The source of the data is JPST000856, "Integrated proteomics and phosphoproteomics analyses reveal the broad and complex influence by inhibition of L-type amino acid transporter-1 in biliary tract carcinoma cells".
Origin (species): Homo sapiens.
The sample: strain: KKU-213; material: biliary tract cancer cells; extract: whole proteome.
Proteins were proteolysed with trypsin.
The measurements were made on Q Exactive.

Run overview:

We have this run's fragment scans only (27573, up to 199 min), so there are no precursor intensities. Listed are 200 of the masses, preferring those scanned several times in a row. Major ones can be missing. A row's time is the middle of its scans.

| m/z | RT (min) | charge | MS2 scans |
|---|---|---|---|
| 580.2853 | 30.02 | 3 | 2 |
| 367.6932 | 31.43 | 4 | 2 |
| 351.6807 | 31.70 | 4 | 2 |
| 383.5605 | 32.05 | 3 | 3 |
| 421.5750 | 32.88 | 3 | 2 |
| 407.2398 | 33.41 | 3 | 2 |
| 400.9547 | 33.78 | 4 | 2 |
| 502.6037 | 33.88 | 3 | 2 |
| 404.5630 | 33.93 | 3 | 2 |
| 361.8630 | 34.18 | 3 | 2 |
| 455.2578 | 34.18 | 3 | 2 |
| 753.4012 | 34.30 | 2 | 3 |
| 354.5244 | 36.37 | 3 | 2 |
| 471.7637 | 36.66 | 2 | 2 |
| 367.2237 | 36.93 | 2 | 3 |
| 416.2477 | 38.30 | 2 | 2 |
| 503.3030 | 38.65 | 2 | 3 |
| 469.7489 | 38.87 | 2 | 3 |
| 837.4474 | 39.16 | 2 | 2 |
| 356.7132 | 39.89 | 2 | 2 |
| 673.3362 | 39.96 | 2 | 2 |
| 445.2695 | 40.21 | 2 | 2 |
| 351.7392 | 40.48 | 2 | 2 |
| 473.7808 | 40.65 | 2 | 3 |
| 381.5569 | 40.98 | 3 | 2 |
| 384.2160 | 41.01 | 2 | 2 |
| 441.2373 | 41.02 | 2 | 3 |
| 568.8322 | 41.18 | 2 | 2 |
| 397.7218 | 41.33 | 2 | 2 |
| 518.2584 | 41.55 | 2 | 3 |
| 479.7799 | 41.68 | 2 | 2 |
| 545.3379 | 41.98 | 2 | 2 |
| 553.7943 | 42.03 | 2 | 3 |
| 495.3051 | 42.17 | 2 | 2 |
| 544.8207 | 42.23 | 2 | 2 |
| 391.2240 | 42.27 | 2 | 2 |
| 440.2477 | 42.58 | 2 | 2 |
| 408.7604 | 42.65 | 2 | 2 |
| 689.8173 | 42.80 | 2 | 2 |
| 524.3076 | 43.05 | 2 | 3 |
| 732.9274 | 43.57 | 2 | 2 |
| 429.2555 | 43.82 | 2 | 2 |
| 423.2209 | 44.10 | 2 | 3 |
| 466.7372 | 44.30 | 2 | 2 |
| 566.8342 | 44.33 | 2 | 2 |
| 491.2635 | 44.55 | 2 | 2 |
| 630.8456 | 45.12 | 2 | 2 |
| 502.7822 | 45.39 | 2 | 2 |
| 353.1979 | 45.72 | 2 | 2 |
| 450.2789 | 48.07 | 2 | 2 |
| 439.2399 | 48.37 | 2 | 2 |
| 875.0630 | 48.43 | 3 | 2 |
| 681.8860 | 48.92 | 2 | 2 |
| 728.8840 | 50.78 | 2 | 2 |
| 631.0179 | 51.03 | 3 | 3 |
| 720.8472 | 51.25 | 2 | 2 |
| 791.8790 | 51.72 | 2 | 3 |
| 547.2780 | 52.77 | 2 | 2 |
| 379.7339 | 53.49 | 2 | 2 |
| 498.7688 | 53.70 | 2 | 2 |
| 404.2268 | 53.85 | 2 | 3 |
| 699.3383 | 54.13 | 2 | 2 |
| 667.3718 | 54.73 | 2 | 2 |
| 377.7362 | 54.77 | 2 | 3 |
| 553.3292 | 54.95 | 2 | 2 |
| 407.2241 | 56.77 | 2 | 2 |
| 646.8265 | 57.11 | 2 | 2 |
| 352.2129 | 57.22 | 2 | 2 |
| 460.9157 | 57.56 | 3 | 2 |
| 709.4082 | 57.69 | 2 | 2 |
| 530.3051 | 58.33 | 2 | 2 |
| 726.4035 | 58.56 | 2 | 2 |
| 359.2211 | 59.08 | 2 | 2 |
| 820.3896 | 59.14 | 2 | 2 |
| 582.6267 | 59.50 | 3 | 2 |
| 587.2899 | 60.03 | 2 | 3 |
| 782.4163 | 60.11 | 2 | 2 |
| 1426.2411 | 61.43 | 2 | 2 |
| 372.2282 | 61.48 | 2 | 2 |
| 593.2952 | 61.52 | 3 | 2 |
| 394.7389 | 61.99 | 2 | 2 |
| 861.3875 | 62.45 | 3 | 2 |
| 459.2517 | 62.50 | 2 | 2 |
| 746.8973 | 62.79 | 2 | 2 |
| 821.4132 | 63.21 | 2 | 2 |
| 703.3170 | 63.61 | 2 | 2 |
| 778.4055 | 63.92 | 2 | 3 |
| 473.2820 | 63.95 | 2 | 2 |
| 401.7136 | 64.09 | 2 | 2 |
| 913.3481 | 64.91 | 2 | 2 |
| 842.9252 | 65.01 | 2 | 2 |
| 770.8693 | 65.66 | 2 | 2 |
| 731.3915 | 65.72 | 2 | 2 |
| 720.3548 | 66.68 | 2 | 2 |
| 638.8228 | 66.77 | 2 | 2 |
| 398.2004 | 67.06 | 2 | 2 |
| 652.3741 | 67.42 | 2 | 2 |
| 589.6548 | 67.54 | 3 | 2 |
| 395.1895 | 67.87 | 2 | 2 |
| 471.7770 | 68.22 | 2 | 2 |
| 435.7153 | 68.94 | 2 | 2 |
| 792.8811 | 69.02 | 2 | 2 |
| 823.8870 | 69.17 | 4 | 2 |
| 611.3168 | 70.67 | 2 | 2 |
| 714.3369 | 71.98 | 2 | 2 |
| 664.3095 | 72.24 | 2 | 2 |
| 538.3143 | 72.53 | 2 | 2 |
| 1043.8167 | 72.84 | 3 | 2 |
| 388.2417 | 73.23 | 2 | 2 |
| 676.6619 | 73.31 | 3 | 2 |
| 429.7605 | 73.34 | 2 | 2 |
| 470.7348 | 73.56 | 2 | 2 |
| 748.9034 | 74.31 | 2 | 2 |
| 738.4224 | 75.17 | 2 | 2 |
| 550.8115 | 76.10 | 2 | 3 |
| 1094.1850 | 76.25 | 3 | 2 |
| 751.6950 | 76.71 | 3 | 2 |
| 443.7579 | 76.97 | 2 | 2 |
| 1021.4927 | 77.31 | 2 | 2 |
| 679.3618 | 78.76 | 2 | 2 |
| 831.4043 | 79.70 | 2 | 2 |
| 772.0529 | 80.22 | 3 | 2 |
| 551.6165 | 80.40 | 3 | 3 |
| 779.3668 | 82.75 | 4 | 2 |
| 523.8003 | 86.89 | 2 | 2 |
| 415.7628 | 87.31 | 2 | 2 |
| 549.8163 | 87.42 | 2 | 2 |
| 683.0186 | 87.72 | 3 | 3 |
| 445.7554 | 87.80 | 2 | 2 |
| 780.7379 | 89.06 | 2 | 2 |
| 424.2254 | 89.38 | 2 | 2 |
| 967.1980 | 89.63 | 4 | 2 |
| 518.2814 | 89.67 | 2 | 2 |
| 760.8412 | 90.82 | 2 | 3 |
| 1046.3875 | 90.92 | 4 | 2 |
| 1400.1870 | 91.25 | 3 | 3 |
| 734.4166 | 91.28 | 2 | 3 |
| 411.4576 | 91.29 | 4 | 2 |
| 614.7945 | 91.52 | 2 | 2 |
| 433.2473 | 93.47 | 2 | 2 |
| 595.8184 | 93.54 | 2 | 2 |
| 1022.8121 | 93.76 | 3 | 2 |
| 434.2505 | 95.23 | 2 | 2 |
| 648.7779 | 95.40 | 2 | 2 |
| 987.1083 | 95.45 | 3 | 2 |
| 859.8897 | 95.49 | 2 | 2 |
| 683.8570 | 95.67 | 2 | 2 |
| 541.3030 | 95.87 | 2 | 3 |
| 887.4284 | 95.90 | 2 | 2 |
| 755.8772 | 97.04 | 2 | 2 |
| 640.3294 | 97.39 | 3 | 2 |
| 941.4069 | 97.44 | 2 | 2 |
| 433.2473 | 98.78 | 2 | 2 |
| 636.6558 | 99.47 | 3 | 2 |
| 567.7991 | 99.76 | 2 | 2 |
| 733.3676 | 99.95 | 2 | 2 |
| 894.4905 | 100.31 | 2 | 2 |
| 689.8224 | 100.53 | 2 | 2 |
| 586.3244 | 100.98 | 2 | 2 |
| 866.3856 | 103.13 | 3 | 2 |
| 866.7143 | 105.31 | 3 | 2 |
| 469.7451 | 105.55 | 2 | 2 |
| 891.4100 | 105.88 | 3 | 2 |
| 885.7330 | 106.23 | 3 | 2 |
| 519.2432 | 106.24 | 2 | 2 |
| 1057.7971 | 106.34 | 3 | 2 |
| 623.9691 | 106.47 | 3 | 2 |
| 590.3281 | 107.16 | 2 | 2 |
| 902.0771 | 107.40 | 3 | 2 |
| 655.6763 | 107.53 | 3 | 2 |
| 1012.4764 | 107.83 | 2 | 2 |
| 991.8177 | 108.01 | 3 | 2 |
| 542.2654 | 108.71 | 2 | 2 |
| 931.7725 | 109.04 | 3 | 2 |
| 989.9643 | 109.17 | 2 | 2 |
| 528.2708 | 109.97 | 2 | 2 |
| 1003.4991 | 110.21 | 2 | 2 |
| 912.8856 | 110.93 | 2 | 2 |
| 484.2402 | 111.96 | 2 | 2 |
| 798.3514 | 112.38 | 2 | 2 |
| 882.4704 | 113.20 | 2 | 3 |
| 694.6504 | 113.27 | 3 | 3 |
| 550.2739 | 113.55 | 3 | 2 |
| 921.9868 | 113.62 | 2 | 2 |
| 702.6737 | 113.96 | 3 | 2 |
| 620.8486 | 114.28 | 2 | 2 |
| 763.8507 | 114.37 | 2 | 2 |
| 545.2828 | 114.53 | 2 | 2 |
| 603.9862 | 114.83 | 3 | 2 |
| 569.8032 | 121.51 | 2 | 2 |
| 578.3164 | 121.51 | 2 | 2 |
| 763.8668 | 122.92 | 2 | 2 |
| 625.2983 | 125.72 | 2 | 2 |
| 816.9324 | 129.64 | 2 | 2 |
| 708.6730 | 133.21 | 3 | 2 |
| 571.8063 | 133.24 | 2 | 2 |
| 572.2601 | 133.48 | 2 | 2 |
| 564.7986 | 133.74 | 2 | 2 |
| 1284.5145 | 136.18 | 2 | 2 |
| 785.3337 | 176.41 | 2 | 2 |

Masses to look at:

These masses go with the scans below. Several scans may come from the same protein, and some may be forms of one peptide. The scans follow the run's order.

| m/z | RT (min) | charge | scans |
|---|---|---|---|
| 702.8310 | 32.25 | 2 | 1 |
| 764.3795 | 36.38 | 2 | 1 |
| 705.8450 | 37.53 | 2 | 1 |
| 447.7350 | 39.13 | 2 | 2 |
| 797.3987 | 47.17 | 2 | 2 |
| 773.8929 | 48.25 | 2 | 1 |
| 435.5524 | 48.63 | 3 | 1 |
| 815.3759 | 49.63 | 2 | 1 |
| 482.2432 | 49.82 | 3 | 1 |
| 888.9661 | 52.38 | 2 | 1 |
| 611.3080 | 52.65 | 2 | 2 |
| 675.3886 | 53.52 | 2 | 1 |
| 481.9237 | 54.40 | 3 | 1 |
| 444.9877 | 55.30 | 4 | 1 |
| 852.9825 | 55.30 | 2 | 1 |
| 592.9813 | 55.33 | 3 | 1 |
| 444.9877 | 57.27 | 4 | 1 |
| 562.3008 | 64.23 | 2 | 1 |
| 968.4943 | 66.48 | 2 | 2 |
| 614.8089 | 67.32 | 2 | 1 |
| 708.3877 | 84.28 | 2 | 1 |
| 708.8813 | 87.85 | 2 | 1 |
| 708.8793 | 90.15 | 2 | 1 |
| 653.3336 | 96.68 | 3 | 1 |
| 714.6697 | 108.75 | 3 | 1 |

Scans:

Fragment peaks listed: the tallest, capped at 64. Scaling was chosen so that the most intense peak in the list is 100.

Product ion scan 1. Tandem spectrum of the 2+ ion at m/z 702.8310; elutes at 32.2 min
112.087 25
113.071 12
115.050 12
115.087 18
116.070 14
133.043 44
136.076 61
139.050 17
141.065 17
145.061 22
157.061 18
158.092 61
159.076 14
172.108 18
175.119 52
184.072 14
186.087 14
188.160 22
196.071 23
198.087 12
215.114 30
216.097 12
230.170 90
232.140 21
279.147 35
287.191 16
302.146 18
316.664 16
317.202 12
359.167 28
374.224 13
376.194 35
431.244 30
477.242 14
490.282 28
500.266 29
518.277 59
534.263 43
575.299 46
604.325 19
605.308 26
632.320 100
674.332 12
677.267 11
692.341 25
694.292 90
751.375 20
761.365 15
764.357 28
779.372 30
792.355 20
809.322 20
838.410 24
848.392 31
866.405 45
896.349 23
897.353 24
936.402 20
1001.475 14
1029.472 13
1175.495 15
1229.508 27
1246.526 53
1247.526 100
Annotated peaks: 175.12 (y1), 232.14 (y2), 376.19 (y4), 287.19 (b1), 431.24 (b3), 518.28 (b4), 605.31 (b5), 692.34 (b6), 779.37 (b7), 866.41 (b8), 1029.47 (b9), 158.09 (y1-17), 215.11 (y2-17), 302.15 (y3-17), 359.17 (y4-17), 500.27 (b4-18), 674.33 (b6-18), 761.37 (b7-18), 848.39 (b8-18), 490.28 (a4), 751.38 (a7), 838.41 (a8), 1001.48 (a9), 112.09 (imm(R-17)), 136.08 (imm(Y)), 230.17 (whole tag)
Hits:
- [TMT6plex]-GGSSSSSSYGSGR | 99%
From: Heterogeneous nuclear ribonucleoprotein A1 (HNRNPA1, P09651) (or a close relative)

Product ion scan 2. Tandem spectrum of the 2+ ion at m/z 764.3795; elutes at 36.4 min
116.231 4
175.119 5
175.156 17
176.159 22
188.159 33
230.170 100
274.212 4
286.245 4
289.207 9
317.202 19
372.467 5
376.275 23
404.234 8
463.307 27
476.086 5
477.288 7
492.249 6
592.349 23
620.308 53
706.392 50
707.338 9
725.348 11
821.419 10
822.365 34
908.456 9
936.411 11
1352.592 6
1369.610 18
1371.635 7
Annotated peaks: 376.28 (y1), 463.31 (y2), 592.35 (y3), 706.39 (y4), 821.42 (y5), 908.46 (y6), 317.20 (b1), 404.23 (b2), 620.31 (b4), 707.34 (b5), 822.37 (b6), 936.41 (b7), 289.21 (a1), 477.29 (a3), 230.17 (whole tag)
Hits:
- [TMT6plex]-SSTDSN[Deamidated]NESK[TMT6plex] | 99%
From: Carboxypeptidase D (CPD, O75976)

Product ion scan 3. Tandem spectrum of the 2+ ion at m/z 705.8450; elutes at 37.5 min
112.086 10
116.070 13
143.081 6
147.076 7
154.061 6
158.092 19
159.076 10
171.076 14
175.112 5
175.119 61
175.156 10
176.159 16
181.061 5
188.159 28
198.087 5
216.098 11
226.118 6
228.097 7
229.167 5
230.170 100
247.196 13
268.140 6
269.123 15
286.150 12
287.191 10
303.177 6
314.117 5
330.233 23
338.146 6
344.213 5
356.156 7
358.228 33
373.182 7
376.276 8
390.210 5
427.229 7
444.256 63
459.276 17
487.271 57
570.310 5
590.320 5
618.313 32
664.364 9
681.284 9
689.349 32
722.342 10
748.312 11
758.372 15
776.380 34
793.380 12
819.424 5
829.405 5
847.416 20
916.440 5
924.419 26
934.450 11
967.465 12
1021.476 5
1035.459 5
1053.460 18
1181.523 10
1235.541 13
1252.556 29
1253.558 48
Annotated peaks: 175.12 (y1), 303.18 (y2), 390.21 (y3), 722.34 (y7), 793.38 (y8), 924.42 (y9), 1053.46 (y10), 358.23 (b1), 487.27 (b2), 618.31 (b3), 689.35 (b4), 776.38 (b5), 847.42 (b6), 934.45 (b7), 1021.48 (b8), 158.09 (y1-17), 286.15 (y2-17), 373.18 (y3-17), 1035.46 (y10-18), 758.37 (b5-18), 829.41 (b6-18), 916.44 (b7-18), 330.23 (a1), 459.28 (a2), 590.32 (a3), 819.42 (a6), 159.08 (AS internal), 198.09 (SQ-18 internal), 216.10 (SQ internal), 112.09 (imm(R-17)), 230.17 (whole tag)
Hits:
- [TMT6plex]-QEMASASSSQR | 99%
From: Heterogeneous nuclear ribonucleoprotein A1 (HNRNPA1, P09651) (or a close relative)

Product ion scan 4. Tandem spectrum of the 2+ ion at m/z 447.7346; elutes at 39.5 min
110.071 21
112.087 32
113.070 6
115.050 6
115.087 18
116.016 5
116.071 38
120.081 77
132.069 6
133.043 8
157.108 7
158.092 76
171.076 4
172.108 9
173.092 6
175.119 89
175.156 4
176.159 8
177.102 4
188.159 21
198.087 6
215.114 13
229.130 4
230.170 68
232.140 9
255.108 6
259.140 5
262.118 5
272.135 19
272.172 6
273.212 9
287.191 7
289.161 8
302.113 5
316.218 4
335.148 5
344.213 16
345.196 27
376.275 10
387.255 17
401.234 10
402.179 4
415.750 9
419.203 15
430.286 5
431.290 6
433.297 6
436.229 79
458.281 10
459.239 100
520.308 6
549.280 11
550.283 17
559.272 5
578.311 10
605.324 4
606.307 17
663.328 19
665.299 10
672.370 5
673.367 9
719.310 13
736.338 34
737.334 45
Annotated peaks: 175.12 (y1), 232.14 (y2), 289.16 (y3), 436.23 (y4), 287.19 (b1), 344.21 (b2), 459.24 (b3), 606.31 (b4), 663.33 (b5), 157.11 (y1-18), 158.09 (y1-17), 215.11 (y2-17), 272.14 (y3-17), 419.20 (y4-17), 316.22 (a2), 578.31 (a4), 115.05 (GG internal), 262.12 (FGG internal), 112.09 (imm(R-17)), 120.08 (imm(F)), 230.17 (whole tag)
Hits:
- [TMT6plex]-GGN[Deamidated]FGGR | 99%
From: Heterogeneous nuclear ribonucleoprotein A1 (HNRNPA1, P09651) (or a close relative)

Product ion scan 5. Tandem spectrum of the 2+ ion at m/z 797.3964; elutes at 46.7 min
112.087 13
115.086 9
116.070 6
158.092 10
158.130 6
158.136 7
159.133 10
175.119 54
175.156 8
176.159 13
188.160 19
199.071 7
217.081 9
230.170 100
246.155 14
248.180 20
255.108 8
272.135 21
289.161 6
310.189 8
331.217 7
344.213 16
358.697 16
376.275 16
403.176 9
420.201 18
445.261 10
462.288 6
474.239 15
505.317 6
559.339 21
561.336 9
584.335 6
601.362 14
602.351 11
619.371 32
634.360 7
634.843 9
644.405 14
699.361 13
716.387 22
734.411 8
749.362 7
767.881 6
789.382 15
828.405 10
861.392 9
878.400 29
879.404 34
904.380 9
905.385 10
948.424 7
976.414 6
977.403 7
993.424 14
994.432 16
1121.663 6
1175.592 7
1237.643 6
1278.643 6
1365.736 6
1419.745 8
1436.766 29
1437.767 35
Annotated peaks: 175.12 (y1), 289.16 (y2), 420.20 (y3), 749.36 (y6), 878.40 (y7), 993.42 (y8), 344.21 (b1), 445.26 (b2), 601.36 (b3), 716.39 (b4), 158.09 (y1-17), 272.14 (y2-17), 403.18 (y3-17), 976.41 (y8-17), 584.34 (b3-17), 699.36 (b4-17), 828.41 (b5-17), 112.09 (imm(R-17)), 230.17 (whole tag), 994.43 (y8 iso1)
Hits:
- [TMT6plex]-NTRN[Deamidated]EISEMNR | 99%
From: Keratin, type II cytoskeletal 7 (KRT7, P08729) (or a close relative)

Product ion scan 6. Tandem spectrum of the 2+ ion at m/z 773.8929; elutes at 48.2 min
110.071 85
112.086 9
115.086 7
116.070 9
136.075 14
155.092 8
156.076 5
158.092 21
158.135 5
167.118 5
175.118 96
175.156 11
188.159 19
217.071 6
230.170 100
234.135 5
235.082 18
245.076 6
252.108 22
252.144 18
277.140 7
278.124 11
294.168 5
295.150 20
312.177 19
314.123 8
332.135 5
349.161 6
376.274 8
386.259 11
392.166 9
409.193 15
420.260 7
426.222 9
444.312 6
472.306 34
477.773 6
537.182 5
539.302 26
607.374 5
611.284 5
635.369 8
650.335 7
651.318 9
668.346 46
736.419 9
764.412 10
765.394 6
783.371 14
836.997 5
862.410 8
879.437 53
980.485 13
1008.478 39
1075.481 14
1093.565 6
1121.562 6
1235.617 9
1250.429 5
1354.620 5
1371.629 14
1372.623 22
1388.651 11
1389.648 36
Annotated peaks: 175.12 (y1), 312.18 (y2), 426.22 (y3), 539.30 (y4), 668.35 (y5), 783.37 (y6), 1075.48 (y8), 472.31 (b2), 635.37 (b3), 764.41 (b4), 879.44 (b5), 1008.48 (b6), 1121.56 (b7), 1235.62 (b8), 158.09 (y1-17), 294.17 (y2-18), 295.15 (y2-17), 409.19 (y3-17), 650.34 (y5-18), 651.32 (y5-17), 862.41 (b5-17), 444.31 (a2), 607.37 (a3), 736.42 (a4), 980.49 (a6), 1093.57 (a7), 245.08 (ED internal), 252.11 (NH internal), 537.18 (YEDE internal), 765.39 (K[TMT6plex]YED internal), 110.07 (imm(H)), 112.09 (imm(R-17)), 136.08 (imm(Y)), 230.17 (whole tag)
Hits:
- NK[TMT6plex]YEDEINHR | 99%
From: Keratin, type II cytoskeletal 7 (KRT7, P08729) (or a close relative)

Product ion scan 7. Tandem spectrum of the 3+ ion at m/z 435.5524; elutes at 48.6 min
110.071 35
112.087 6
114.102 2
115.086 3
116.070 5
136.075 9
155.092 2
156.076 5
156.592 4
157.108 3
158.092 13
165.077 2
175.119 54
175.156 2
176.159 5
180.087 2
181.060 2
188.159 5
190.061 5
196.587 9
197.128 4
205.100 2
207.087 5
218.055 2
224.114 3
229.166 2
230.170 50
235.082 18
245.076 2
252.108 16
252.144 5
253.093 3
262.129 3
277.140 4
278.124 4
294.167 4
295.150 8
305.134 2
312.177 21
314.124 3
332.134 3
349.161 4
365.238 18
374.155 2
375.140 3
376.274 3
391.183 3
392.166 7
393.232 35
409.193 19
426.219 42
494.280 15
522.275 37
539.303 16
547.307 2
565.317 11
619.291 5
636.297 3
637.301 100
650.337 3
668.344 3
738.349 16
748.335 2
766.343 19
Compared with scan 6, the neutral mass is about 242.14 Da lighter. The peaks in common include that scan's y1, y2, y3, y4 and y5. Moved by the same mass: scan 6's b3 to 393.23 (b1 here), b4 to 522.28 (b2 here), b5 to 637.30 (b3 here), b6 to 766.34 (b4 here).
Annotated peaks: 175.12 (y1), 312.18 (y2), 156.59 (y2^2), 426.22 (y3), 539.30 (y4), 668.34 (y5), 393.23 (b1), 522.28 (b2), 637.30 (b3), 766.34 (b4), 157.11 (y1-18), 158.09 (y1-17), 294.17 (y2-18), 295.15 (y2-17), 409.19 (y3-17), 205.10 (y3-17^2), 650.34 (y5-18), 619.29 (b3-18), 748.34 (b4-18), 365.24 (a1), 494.28 (a2), 738.35 (a4), 224.11 (NH-28 internal), 245.08 (ED internal), 252.11 (NH internal), 110.07 (imm(H)), 112.09 (imm(R-17)), 136.08 (imm(Y)), 230.17 (whole tag)
Hits:
- [TMT6plex]-YEDEINHR | 99%
From: Keratin, type II cytoskeletal 7 (KRT7, P08729) (or a close relative)

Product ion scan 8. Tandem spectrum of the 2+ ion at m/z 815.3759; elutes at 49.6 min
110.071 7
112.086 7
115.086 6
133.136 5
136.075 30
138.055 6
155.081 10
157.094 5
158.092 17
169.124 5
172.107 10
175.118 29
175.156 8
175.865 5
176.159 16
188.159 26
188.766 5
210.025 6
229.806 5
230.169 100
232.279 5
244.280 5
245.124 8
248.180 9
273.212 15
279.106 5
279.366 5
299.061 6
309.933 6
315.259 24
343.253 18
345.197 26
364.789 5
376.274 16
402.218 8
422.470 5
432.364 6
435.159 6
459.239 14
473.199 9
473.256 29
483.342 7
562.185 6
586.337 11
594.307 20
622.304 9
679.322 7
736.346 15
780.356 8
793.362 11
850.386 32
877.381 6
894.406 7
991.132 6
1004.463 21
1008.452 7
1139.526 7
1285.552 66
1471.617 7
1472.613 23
Annotated peaks: 175.12 (y1), 780.36 (y8), 894.41 (y10), 1008.45 (y12), 1285.55 (y15), 345.20 (b1), 402.22 (b2), 459.24 (b3), 622.30 (b4), 679.32 (b5), 736.35 (b6), 793.36 (b7), 850.39 (b8), 1004.46 (b10), 158.09 (y1-17), 245.12 (y2-17), 877.38 (y10-17), 594.31 (a4), 112.09 (imm(R-17)), 136.08 (imm(Y)), 230.17 (whole tag)
Hits:
- [TMT6plex]-DGGYGGGGPGYSGGSR | 99%
From: Heterogeneous nuclear ribonucleoprotein A1 (HNRNPA1, P09651)

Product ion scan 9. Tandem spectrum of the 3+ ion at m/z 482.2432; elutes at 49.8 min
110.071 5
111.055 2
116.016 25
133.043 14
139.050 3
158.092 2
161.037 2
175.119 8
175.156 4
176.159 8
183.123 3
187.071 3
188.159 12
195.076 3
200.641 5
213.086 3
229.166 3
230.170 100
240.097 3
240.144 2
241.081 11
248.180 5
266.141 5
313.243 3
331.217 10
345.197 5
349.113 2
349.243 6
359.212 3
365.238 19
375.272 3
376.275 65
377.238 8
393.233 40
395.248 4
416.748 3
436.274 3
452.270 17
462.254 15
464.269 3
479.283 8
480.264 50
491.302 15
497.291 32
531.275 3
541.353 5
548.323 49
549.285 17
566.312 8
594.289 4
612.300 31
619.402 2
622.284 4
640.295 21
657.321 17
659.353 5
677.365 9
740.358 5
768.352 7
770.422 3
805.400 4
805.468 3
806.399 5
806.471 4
Annotated peaks: 376.28 (y1), 491.30 (y2), 548.32 (y3), 677.37 (y4), 393.23 (b1), 480.26 (b2), 640.30 (b3), 768.35 (b4), 659.35 (y4-18), 462.25 (b2-18), 622.28 (b3-18), 365.24 (a1), 452.27 (a2), 612.30 (a3), 740.36 (a4), 187.07 (EG internal), 133.04 (imm(C(cam))), 230.17 (whole tag)
Hits:
- [TMT6plex]-YSC[Carbamidomethyl]QEGDK[TMT6plex] | 99%
From: Protein S100-A2 (S100A2, P29034)

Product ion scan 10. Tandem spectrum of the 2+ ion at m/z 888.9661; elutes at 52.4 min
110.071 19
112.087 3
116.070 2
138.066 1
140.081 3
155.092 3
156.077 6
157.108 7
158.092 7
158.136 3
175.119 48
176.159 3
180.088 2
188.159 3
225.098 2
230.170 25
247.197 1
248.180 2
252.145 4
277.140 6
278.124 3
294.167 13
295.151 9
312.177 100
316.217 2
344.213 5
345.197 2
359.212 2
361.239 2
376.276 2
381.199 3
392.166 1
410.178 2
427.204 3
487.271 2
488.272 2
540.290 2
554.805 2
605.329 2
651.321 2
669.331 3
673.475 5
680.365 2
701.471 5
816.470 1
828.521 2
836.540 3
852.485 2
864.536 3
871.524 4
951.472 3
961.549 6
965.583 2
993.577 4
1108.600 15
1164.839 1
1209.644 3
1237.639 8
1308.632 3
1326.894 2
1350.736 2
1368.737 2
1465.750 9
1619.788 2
Compared with scan 6, the neutral mass is about 230.15 Da heavier. Shared peaks include that scan's y1 and y2. Moved by the same mass: that scan's b8 to 1465.75.
Annotated peaks: 175.12 (y1), 312.18 (y2), 427.20 (y3), 540.29 (y4), 669.33 (y5), 344.21 (b1), 701.47 (b2), 864.54 (b3), 993.58 (b4), 1108.60 (b5), 554.81 (b5^2), 1237.64 (b6), 1350.74 (b7), 1465.75 (b8), 157.11 (y1-18), 158.09 (y1-17), 294.17 (y2-18), 295.15 (y2-17), 410.18 (y3-17), 651.32 (y5-18), 316.22 (a1), 673.48 (a2), 836.54 (a3), 965.58 (a4), 1209.64 (a6), 110.07 (imm(H)), 112.09 (imm(R-17)), 230.17 (whole tag)
Hits:
- [TMT6plex]-NK[TMT6plex]YEDEIN[Deamidated]HR | 99%
From: Keratin, type II cytoskeletal 7 (KRT7, P08729) (or a close relative)

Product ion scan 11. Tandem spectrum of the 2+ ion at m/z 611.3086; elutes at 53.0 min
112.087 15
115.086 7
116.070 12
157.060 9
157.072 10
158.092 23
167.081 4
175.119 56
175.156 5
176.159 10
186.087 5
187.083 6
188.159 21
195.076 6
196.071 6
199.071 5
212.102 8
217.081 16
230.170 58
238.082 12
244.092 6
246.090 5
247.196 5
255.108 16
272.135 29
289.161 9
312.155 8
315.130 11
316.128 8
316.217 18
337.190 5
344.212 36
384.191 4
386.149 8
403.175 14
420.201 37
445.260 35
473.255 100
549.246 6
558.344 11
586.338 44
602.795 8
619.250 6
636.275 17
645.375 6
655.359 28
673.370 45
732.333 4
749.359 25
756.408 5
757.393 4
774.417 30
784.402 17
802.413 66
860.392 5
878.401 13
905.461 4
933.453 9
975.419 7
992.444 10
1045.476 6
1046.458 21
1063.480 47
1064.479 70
Relative to scan 5, this peptide measures about 372.18 Da lighter. Recurring here: that scan's b1, y1, y2, y3, y6 and y7.
Annotated peaks: 175.12 (y1), 289.16 (y2), 420.20 (y3), 549.25 (y4), 636.28 (y5), 749.36 (y6), 878.40 (y7), 344.21 (b1), 473.26 (b2), 586.34 (b3), 673.37 (b4), 802.41 (b5), 933.45 (b6), 158.09 (y1-17), 272.14 (y2-17), 403.18 (y3-17), 619.25 (y5-17), 732.33 (y6-17), 860.39 (y7-18), 655.36 (b4-18), 784.40 (b5-18), 316.22 (a1), 445.26 (a2), 558.34 (a3), 645.38 (a4), 774.42 (a5), 905.46 (a6), 602.80 (p-17^2), 199.07 (SE-18 internal), 217.08 (SE internal), 246.09 (MN internal), 112.09 (imm(R-17)), 230.17 (whole tag)
Hits:
- [TMT6plex]-NEISEMNR | 99%
From: Keratin, type II cytoskeletal 7 (KRT7, P08729) (or a close relative)

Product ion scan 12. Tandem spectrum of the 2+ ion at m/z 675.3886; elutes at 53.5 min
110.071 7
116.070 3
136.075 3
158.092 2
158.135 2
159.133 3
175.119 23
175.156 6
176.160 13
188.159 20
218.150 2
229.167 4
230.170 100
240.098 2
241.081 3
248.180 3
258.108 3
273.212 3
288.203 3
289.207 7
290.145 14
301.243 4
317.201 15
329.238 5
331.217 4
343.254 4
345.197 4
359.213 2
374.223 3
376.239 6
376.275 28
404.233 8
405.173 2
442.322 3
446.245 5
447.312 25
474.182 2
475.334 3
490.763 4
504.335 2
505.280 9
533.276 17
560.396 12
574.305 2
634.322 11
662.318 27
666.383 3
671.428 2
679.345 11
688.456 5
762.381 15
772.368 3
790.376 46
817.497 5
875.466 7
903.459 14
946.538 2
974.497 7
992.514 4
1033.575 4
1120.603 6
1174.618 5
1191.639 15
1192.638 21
Annotated peaks: 376.28 (y1), 447.31 (y2), 560.40 (y3), 688.46 (y4), 817.50 (y5), 946.54 (y6), 1033.58 (y7), 317.20 (b1), 404.23 (b2), 533.28 (b3), 662.32 (b4), 790.38 (b5), 903.46 (b6), 974.50 (b7), 671.43 (y4-17), 772.37 (b5-18), 289.21 (a1), 376.24 (a2), 505.28 (a3), 634.32 (a4), 762.38 (a5), 875.47 (a6), 666.38 (p-18^2), 240.10 (EQ-18 internal), 258.11 (EQ internal), 474.18 (SEEQ internal), 230.17 (whole tag)
Hits:
- [TMT6plex]-SSEEQIAK[TMT6plex] | 99%
From: Golgin subfamily A member 4 (GOLGA4, Q13439)

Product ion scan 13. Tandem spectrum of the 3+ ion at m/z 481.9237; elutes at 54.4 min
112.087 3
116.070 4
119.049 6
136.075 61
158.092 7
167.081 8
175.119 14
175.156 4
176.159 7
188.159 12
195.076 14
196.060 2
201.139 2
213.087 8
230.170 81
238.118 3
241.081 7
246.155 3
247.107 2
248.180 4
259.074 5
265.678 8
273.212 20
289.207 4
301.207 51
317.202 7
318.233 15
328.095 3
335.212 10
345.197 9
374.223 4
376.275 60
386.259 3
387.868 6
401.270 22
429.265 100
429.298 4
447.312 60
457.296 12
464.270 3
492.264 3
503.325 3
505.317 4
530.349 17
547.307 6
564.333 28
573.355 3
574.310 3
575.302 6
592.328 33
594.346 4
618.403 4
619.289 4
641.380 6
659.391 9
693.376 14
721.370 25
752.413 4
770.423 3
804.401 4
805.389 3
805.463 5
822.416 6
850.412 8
Annotated peaks: 376.28 (y1), 447.31 (y2), 594.35 (y3), 301.21 (b1), 429.27 (b2), 592.33 (b3), 721.37 (b4), 850.41 (b5), 429.30 (y2-18), 530.35 (y3-64), 659.39 (y4-64), 575.30 (b3-17), 273.21 (a1), 401.27 (a2), 564.33 (a3), 693.38 (a4), 822.42 (a5), 136.08 (imm(Y)), 230.17 (whole tag)
Hits:
- [TMT6plex]-AQYEEM[Oxidation]AK[TMT6plex] | 99%
From: Keratin, type II cytoskeletal 7 (KRT7, P08729) (or a close relative)

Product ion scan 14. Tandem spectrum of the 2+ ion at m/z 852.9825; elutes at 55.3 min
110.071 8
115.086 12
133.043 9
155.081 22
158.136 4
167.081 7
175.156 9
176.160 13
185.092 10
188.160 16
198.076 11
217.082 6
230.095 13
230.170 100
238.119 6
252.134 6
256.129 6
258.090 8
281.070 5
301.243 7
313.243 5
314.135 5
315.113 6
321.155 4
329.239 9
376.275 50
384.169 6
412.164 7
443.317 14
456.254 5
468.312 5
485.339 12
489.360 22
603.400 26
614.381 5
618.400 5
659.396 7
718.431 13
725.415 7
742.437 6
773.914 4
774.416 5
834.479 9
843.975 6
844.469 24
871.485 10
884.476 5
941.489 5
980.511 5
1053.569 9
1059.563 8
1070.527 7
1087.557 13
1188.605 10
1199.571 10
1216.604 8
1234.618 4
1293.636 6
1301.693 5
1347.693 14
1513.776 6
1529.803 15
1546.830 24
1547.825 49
Annotated peaks: 376.28 (y1), 489.36 (y2), 618.40 (y3), 834.48 (y5), 329.24 (b1), 485.34 (b2), 742.44 (b4), 871.49 (b5), 1087.56 (b7), 1216.60 (b8), 468.31 (b2-17), 725.42 (b4-17), 941.49 (b6-17), 1070.53 (b7-17), 1199.57 (b8-17), 301.24 (a1), 1059.56 (a7), 1188.61 (a8), 843.98 (p-18^2), 844.47 (p-17^2), 230.17 (whole tag)
Hits:
- [TMT6plex]-VRQEESEQ[Deamidated]IK[TMT6plex] | 99%
From: Keratin, type II cytoskeletal 7 (KRT7, P08729) (or a close relative)

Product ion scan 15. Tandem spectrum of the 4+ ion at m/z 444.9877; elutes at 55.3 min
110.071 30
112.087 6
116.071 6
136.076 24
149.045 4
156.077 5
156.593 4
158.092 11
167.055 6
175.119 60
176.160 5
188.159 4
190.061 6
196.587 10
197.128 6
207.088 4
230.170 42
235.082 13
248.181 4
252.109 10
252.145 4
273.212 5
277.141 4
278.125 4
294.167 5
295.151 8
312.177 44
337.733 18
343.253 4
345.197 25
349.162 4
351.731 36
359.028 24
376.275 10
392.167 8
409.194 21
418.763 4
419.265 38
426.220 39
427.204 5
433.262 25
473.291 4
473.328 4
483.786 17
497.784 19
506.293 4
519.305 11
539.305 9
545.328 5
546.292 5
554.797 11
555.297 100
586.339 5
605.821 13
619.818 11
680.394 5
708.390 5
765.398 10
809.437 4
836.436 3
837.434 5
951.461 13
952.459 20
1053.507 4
Relative to scan 6, the neutral mass is about 230.15 Da heavier. Shared peaks include scan 6's y1, y2, y3 and y4.
Annotated peaks: 175.12 (y1), 312.18 (y2), 156.59 (y2^2), 426.22 (y3), 539.31 (y4), 345.20 (b1), 351.73 (b2^2), 433.26 (b3^2), 497.78 (b4^2), 555.30 (b5^2), 619.82 (b6^2), 158.09 (y1-17), 294.17 (y2-18), 295.15 (y2-17), 409.19 (y3-17), 546.29 (b5-18^2), 252.11 (NH internal), 765.40 (K[TMT6plex]YED internal), 110.07 (imm(H)), 112.09 (imm(R-17)), 136.08 (imm(Y)), 230.17 (whole tag)
Hits:
- [TMT6plex]-N[Deamidated]K[TMT6plex]YEDEINHR | 99%
From: Keratin, type II cytoskeletal 7 (KRT7, P08729) (or a close relative)

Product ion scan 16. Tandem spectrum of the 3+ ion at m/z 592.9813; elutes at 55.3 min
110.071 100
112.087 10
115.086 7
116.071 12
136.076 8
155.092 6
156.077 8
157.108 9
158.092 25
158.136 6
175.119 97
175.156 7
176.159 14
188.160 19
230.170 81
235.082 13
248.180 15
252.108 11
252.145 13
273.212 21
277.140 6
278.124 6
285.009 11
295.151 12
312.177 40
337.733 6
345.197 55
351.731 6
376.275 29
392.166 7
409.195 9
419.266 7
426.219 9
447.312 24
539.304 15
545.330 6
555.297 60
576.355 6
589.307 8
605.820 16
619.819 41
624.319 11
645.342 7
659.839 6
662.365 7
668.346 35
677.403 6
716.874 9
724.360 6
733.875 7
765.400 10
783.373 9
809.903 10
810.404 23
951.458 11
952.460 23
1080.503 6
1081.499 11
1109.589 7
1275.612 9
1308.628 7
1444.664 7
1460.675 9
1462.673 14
Same neutral mass as scan 15, in a different charge state and at about the same time. The peaks in common include scan 15's b1, b2^2, b5^2, b6^2, y1, y2, y3 and y4.
Annotated peaks: 175.12 (y1), 312.18 (y2), 426.22 (y3), 539.30 (y4), 668.35 (y5), 783.37 (y6), 716.87 (y9^2), 345.20 (b1), 351.73 (b2^2), 1109.59 (b5), 555.30 (b5^2), 619.82 (b6^2), 157.11 (y1-18), 158.09 (y1-17), 295.15 (y2-17), 409.20 (y3-17), 252.11 (NH internal), 765.40 (K[TMT6plex]YED internal), 110.07 (imm(H)), 112.09 (imm(R-17)), 136.08 (imm(Y)), 230.17 (whole tag)
Hits:
- [TMT6plex]-N[Deamidated]K[TMT6plex]YEDEINHR | 99%
From: Keratin, type II cytoskeletal 7 (KRT7, P08729) (or a close relative)

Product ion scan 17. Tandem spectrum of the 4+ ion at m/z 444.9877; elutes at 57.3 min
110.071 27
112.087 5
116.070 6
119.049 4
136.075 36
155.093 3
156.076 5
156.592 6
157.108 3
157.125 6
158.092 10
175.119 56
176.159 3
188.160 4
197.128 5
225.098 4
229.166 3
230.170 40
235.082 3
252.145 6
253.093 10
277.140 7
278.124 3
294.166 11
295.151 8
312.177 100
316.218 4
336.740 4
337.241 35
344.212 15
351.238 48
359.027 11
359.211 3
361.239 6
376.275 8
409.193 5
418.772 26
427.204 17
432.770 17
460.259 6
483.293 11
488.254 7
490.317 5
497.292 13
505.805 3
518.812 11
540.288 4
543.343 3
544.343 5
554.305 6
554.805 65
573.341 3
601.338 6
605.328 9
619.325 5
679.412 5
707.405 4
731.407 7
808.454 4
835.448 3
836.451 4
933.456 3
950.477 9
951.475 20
Same precursor as scan 15, but 2 min later. A modification may sit on another residue here, which would move the fragments between the two sites. Recurring here: scan 15's y1, y2 and y2^2.
Annotated peaks: 175.12 (y1), 312.18 (y2), 156.59 (y2^2), 427.20 (y3), 540.29 (y4), 344.21 (b1), 351.24 (b2^2), 432.77 (b3^2), 497.29 (b4^2), 554.81 (b5^2), 619.33 (b6^2), 157.11 (y1-18), 158.09 (y1-17), 294.17 (y2-18), 295.15 (y2-17), 409.19 (y3-18), 316.22 (a1), 225.10 (N[Deamidated]H-28 internal), 253.09 (N[Deamidated]H internal), 110.07 (imm(H)), 112.09 (imm(R-17)), 136.08 (imm(Y)), 230.17 (whole tag)
Hits:
- [TMT6plex]-NK[TMT6plex]YEDEIN[Deamidated]HR | 99%
From: Keratin, type II cytoskeletal 7 (KRT7, P08729) (or a close relative)

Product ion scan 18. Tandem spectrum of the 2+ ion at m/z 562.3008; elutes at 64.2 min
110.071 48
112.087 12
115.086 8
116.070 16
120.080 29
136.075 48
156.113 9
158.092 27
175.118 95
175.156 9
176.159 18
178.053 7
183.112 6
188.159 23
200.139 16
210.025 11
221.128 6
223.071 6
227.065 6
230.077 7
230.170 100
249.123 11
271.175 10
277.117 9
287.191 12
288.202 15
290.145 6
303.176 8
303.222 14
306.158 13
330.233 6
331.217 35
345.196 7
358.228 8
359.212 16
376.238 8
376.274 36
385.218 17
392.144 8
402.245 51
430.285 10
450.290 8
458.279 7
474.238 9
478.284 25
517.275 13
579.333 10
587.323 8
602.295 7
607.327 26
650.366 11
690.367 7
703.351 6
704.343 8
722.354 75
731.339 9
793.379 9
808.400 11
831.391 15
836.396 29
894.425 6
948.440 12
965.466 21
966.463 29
Annotated peaks: 175.12 (y1), 288.20 (y2), 402.25 (y3), 517.28 (y4), 793.38 (y6), 331.22 (b1), 478.28 (b2), 607.33 (b3), 722.35 (b4), 836.40 (b5), 158.09 (y1-17), 271.18 (y2-17), 385.22 (y3-17), 704.34 (b4-18), 303.22 (a1), 450.29 (a2), 579.33 (a3), 808.40 (a5), 230.08 (DN internal), 249.12 (FE-28 internal), 277.12 (FE internal), 392.14 (FED internal), 112.09 (imm(R-17)), 120.08 (imm(F)), 230.17 (whole tag)
Hits:
- [TMT6plex]-TFEDNIR | 99%
From: Crooked neck-like protein 1 (CRNKL1, Q9BZJ0)

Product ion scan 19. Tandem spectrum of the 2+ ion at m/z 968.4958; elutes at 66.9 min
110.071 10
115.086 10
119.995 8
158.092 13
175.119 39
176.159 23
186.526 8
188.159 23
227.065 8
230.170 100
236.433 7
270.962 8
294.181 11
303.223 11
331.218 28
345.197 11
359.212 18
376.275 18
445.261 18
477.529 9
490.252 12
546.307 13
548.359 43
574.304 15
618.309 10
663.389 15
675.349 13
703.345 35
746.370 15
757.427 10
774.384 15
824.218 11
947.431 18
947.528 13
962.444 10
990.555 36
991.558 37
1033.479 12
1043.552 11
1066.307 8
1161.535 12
Annotated peaks: -
Hits: no reliable match

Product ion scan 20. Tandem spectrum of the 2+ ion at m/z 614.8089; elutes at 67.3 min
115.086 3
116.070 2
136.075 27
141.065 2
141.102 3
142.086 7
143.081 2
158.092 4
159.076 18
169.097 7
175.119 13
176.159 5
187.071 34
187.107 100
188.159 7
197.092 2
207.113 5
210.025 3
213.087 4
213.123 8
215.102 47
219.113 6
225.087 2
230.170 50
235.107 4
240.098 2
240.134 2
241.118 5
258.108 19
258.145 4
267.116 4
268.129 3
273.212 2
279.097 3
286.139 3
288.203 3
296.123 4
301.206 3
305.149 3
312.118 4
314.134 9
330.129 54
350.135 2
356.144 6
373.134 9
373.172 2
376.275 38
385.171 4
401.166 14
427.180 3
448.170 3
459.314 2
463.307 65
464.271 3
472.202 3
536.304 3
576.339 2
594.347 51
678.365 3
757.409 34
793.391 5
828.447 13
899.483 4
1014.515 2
Annotated peaks: 376.28 (y1), 463.31 (y2), 594.35 (y3), 757.41 (y4), 828.45 (y5), 899.48 (y6), 1014.52 (y7), 215.10 (b2), 330.13 (b3), 401.17 (b4), 472.20 (b5), 576.34 (y3-18), 197.09 (b2-18), 312.12 (b3-18), 187.11 (a2), 373.17 (a4), 115.09 (AA-28 internal), 143.08 (AA internal), 159.08 (DA-28 internal), 187.07 (DA internal), 207.11 (AY-28 internal), 235.11 (AY internal), 258.11 (DAA internal), 286.14 (VDA internal), 136.08 (imm(Y)), 230.17 (whole tag)
Hits:
- DVDAAYMSK[TMT6plex] | 99%
From: Keratin, type II cytoskeletal 7 (KRT7, P08729) (or a close relative)

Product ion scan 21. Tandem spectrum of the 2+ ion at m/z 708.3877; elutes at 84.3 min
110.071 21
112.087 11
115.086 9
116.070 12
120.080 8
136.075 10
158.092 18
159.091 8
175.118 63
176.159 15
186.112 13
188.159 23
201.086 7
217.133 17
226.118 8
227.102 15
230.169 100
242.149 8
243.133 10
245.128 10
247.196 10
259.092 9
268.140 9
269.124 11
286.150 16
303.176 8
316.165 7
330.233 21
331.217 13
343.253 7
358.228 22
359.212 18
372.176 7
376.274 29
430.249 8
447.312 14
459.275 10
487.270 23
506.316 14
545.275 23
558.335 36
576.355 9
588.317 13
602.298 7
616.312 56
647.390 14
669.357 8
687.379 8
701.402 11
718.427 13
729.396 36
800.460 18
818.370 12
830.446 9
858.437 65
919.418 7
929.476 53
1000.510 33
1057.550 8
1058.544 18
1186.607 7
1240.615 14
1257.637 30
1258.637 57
Annotated peaks: 175.12 (y1), 303.18 (y2), 558.34 (y5), 687.38 (y6), 800.46 (y7), 1058.54 (y9), 358.23 (b1), 487.27 (b2), 616.31 (b3), 729.40 (b4), 858.44 (b5), 929.48 (b6), 1000.51 (b7), 158.09 (y1-17), 286.15 (y2-17), 330.23 (a1), 459.28 (a2), 588.32 (a3), 701.40 (a4), 830.45 (a5), 201.09 (EA internal), 242.15 (LQ internal), 243.13 (EL internal), 259.09 (EE internal), 372.18 (EEL internal), 112.09 (imm(R-17)), 230.17 (whole tag)
Hits:
- [TMT6plex]-QEELEAALQR | 99%
From: Keratin, type II cytoskeletal 7 (KRT7, P08729) (or a close relative)

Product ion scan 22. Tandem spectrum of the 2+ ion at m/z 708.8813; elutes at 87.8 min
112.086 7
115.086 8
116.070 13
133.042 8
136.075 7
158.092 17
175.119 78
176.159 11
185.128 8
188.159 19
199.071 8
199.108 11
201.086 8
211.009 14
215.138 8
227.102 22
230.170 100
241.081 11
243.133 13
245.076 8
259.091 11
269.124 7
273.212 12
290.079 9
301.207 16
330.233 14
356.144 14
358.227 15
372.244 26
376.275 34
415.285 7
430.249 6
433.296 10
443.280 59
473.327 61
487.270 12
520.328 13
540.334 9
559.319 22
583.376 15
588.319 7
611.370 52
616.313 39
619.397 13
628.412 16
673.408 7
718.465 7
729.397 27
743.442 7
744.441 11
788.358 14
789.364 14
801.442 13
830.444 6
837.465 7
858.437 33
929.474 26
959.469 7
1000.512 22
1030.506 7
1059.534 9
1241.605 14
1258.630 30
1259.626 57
Compared with scan 21, the neutral mass is about 0.99 Da heavier. Shared peaks include that scan's b1, b2, b3, b4, b5, b6, b7 and y1. Moved by the same mass: scan 21's y5 to 559.32, y7 to 801.44, y9 to 1059.53.
Annotated peaks: 175.12 (y1), 559.32 (y5), 801.44 (y7), 1059.53 (y9), 358.23 (b1), 487.27 (b2), 616.31 (b3), 729.40 (b4), 858.44 (b5), 929.47 (b6), 1000.51 (b7), 158.09 (y1-17), 330.23 (a1), 588.32 (a3), 830.44 (a5), 112.09 (imm(R-17)), 230.17 (whole tag)
Hits:
- [TMT6plex]-QEELEAALQ[Deamidated]R | 98%
From: Keratin, type II cytoskeletal 7 (KRT7, P08729) (or a close relative)

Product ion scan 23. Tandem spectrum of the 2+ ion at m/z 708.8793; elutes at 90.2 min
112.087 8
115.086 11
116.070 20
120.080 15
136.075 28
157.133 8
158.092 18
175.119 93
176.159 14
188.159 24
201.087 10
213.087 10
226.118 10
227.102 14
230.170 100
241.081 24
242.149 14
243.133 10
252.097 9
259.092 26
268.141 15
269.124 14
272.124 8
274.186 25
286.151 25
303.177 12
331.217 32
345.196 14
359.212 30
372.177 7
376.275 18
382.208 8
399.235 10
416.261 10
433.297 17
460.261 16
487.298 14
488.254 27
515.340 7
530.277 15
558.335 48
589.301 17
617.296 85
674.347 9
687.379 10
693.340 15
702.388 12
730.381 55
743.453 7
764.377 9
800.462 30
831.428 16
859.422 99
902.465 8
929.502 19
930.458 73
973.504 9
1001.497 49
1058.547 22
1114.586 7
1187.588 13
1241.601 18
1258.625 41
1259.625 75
Relative to scan 21, the neutral mass is about 0.98 Da heavier. The peaks in common include that scan's y1, y2, y5, y6, y7 and y9. Shifted by that mass: scan 21's b1 to 359.21, b2 to 488.25, b3 to 617.30, b4 to 730.38, b5 to 859.42.
Annotated peaks: 175.12 (y1), 303.18 (y2), 416.26 (y3), 487.30 (y4), 558.34 (y5), 687.38 (y6), 800.46 (y7), 929.50 (y8), 1058.55 (y9), 359.21 (b1), 488.25 (b2), 617.30 (b3), 730.38 (b4), 859.42 (b5), 930.46 (b6), 1001.50 (b7), 1114.59 (b8), 158.09 (y1-17), 286.15 (y2-17), 399.24 (y3-17), 331.22 (a1), 460.26 (a2), 589.30 (a3), 702.39 (a4), 831.43 (a5), 902.47 (a6), 973.50 (a7), 201.09 (EA internal), 241.08 (EE-18 internal), 242.15 (LQ internal), 243.13 (EL internal), 259.09 (EE internal), 272.12 (EAA internal), 372.18 (EEL internal), 112.09 (imm(R-17)), 230.17 (whole tag)
Hits:
- [TMT6plex]-Q[Deamidated]EELEAALQR | 99%
From: Keratin, type II cytoskeletal 7 (KRT7, P08729) (or a close relative)

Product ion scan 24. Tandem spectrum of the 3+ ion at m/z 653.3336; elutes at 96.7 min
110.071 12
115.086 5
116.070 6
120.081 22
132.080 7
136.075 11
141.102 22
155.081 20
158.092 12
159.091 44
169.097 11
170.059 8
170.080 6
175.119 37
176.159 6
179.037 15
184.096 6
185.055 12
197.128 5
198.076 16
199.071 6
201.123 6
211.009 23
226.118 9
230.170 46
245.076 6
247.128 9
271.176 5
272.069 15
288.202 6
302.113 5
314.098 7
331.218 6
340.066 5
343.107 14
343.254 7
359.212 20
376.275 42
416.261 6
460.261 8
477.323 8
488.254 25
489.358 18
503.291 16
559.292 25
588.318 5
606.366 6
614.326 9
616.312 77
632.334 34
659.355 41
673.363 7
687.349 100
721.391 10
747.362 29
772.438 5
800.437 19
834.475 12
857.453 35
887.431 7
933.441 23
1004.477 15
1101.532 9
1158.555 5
Annotated peaks: 175.12 (y1), 288.20 (y2), 416.26 (y3), 503.29 (y4), 632.33 (y5), 747.36 (y6), 933.44 (y7), 1004.48 (y8), 1101.53 (y9), 1158.56 (y10), 359.21 (b1), 488.25 (b2), 559.29 (b3), 616.31 (b4), 687.35 (b5), 800.44 (b6), 857.45 (b7), 158.09 (y1-17), 271.18 (y2-17), 614.33 (y5-18), 331.22 (a1), 460.26 (a2), 588.32 (a4), 659.36 (a5), 772.44 (a6), 141.10 (PA-28 internal), 155.08 (GP internal), 169.10 (PA internal), 226.12 (GPA internal), 245.08 (DE internal), 302.11 (WD internal), 159.09 (imm(W)), 230.17 (whole tag)
Hits:
- [TMT6plex]-EEAGALGPAWDESQLR | 99%
From: Hypoxia-inducible factor 1-alpha inhibitor (HIF1AN, Q9NWT6)

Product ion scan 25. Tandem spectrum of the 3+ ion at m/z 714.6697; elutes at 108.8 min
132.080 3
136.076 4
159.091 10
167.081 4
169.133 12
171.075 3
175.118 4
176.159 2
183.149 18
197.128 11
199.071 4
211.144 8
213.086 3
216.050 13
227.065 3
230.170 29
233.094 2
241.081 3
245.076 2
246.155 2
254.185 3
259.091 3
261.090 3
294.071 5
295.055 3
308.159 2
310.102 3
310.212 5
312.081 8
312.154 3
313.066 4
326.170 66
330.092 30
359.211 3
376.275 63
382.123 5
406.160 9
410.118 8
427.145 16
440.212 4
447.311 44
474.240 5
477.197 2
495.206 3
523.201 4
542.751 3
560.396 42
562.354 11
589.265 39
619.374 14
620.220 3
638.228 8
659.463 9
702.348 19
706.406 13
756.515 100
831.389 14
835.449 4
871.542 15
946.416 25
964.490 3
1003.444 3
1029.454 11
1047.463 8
Annotated peaks: 376.28 (y1), 562.35 (y2), 619.37 (y3), 706.41 (y4), 835.45 (y5), 964.49 (y6), 359.21 (b1), 474.24 (b2), 589.27 (b3), 702.35 (b4), 831.39 (b5), 946.42 (b6), 1047.46 (b7), 1029.45 (b7-18), 159.09 (imm(W)), 230.17 (whole tag)
Hits:
- [TMT6plex]-EDDIEDTMEESGWK[TMT6plex] | 99%
From: Transmembrane 9 superfamily member 4 (TM9SF4, Q92544)

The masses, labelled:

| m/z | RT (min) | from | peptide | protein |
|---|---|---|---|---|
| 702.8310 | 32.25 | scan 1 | [TMT6plex]-GGSSSSSSYGSGR | HNRNPA1 (or a close relative) |
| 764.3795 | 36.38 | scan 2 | [TMT6plex]-SSTDSN[Deamidated]NESK[TMT6plex] | CPD |
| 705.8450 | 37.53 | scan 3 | [TMT6plex]-QEMASASSSQR | HNRNPA1 (or a close relative) |
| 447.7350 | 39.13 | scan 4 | [TMT6plex]-GGN[Deamidated]FGGR | HNRNPA1 (or a close relative) |
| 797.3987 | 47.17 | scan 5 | [TMT6plex]-NTRN[Deamidated]EISEMNR | KRT7 (or a close relative) |
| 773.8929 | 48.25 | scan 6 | NK[TMT6plex]YEDEINHR | KRT7 (or a close relative) |
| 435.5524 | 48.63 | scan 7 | [TMT6plex]-YEDEINHR | KRT7 (or a close relative) |
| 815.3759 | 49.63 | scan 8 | [TMT6plex]-DGGYGGGGPGYSGGSR | HNRNPA1 |
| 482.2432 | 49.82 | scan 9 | [TMT6plex]-YSC[Carbamidomethyl]QEGDK[TMT6plex] | S100A2 |
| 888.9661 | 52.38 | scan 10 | [TMT6plex]-NK[TMT6plex]YEDEIN[Deamidated]HR | KRT7 (or a close relative) |
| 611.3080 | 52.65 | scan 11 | [TMT6plex]-NEISEMNR | KRT7 (or a close relative) |
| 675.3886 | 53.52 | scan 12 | [TMT6plex]-SSEEQIAK[TMT6plex] | GOLGA4 |
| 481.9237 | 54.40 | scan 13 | [TMT6plex]-AQYEEM[Oxidation]AK[TMT6plex] | KRT7 (or a close relative) |
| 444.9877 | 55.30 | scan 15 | [TMT6plex]-N[Deamidated]K[TMT6plex]YEDEINHR | KRT7 (or a close relative) |
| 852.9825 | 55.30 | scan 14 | [TMT6plex]-VRQEESEQ[Deamidated]IK[TMT6plex] | KRT7 (or a close relative) |
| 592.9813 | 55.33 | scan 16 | [TMT6plex]-N[Deamidated]K[TMT6plex]YEDEINHR | KRT7 (or a close relative) |
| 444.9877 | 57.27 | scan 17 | [TMT6plex]-NK[TMT6plex]YEDEIN[Deamidated]HR | KRT7 (or a close relative) |
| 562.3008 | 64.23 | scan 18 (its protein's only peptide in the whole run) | [TMT6plex]-TFEDNIR | CRNKL1 (rests on one peptide) |
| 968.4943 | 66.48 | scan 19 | unlabelled | - |
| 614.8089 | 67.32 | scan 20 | DVDAAYMSK[TMT6plex] | KRT7 (or a close relative) |
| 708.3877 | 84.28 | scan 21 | [TMT6plex]-QEELEAALQR | KRT7 (or a close relative) |
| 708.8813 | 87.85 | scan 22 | [TMT6plex]-QEELEAALQ[Deamidated]R | KRT7 (or a close relative) |
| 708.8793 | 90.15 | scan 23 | [TMT6plex]-Q[Deamidated]EELEAALQR | KRT7 (or a close relative) |
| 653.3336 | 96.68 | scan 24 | [TMT6plex]-EEAGALGPAWDESQLR | HIF1AN |
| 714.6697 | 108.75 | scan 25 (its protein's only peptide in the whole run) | [TMT6plex]-EDDIEDTMEESGWK[TMT6plex] | TM9SF4 (rests on one peptide) |

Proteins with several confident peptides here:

- Scans 1, 3, 4 and 8: 4 peptides of Heterogeneous nuclear ribonucleoprotein A1 (HNRNPA1, P09651). These scans cover residues 184-194, 250-265, 330-336 and 358-370 of its 372 residues. 3 of the peptides could also come from a close relative.
- Scans 5, 6, 7, 10, 11, 13, 14, 15, 16, 17, 20, 21, 22 and 23: 8 peptides of Keratin, type II cytoskeletal 7 (KRT7, P08729). These scans cover residues 87-96, 178-187, 200-208, 266-273, 303-313 and 354-363 of its 469 residues.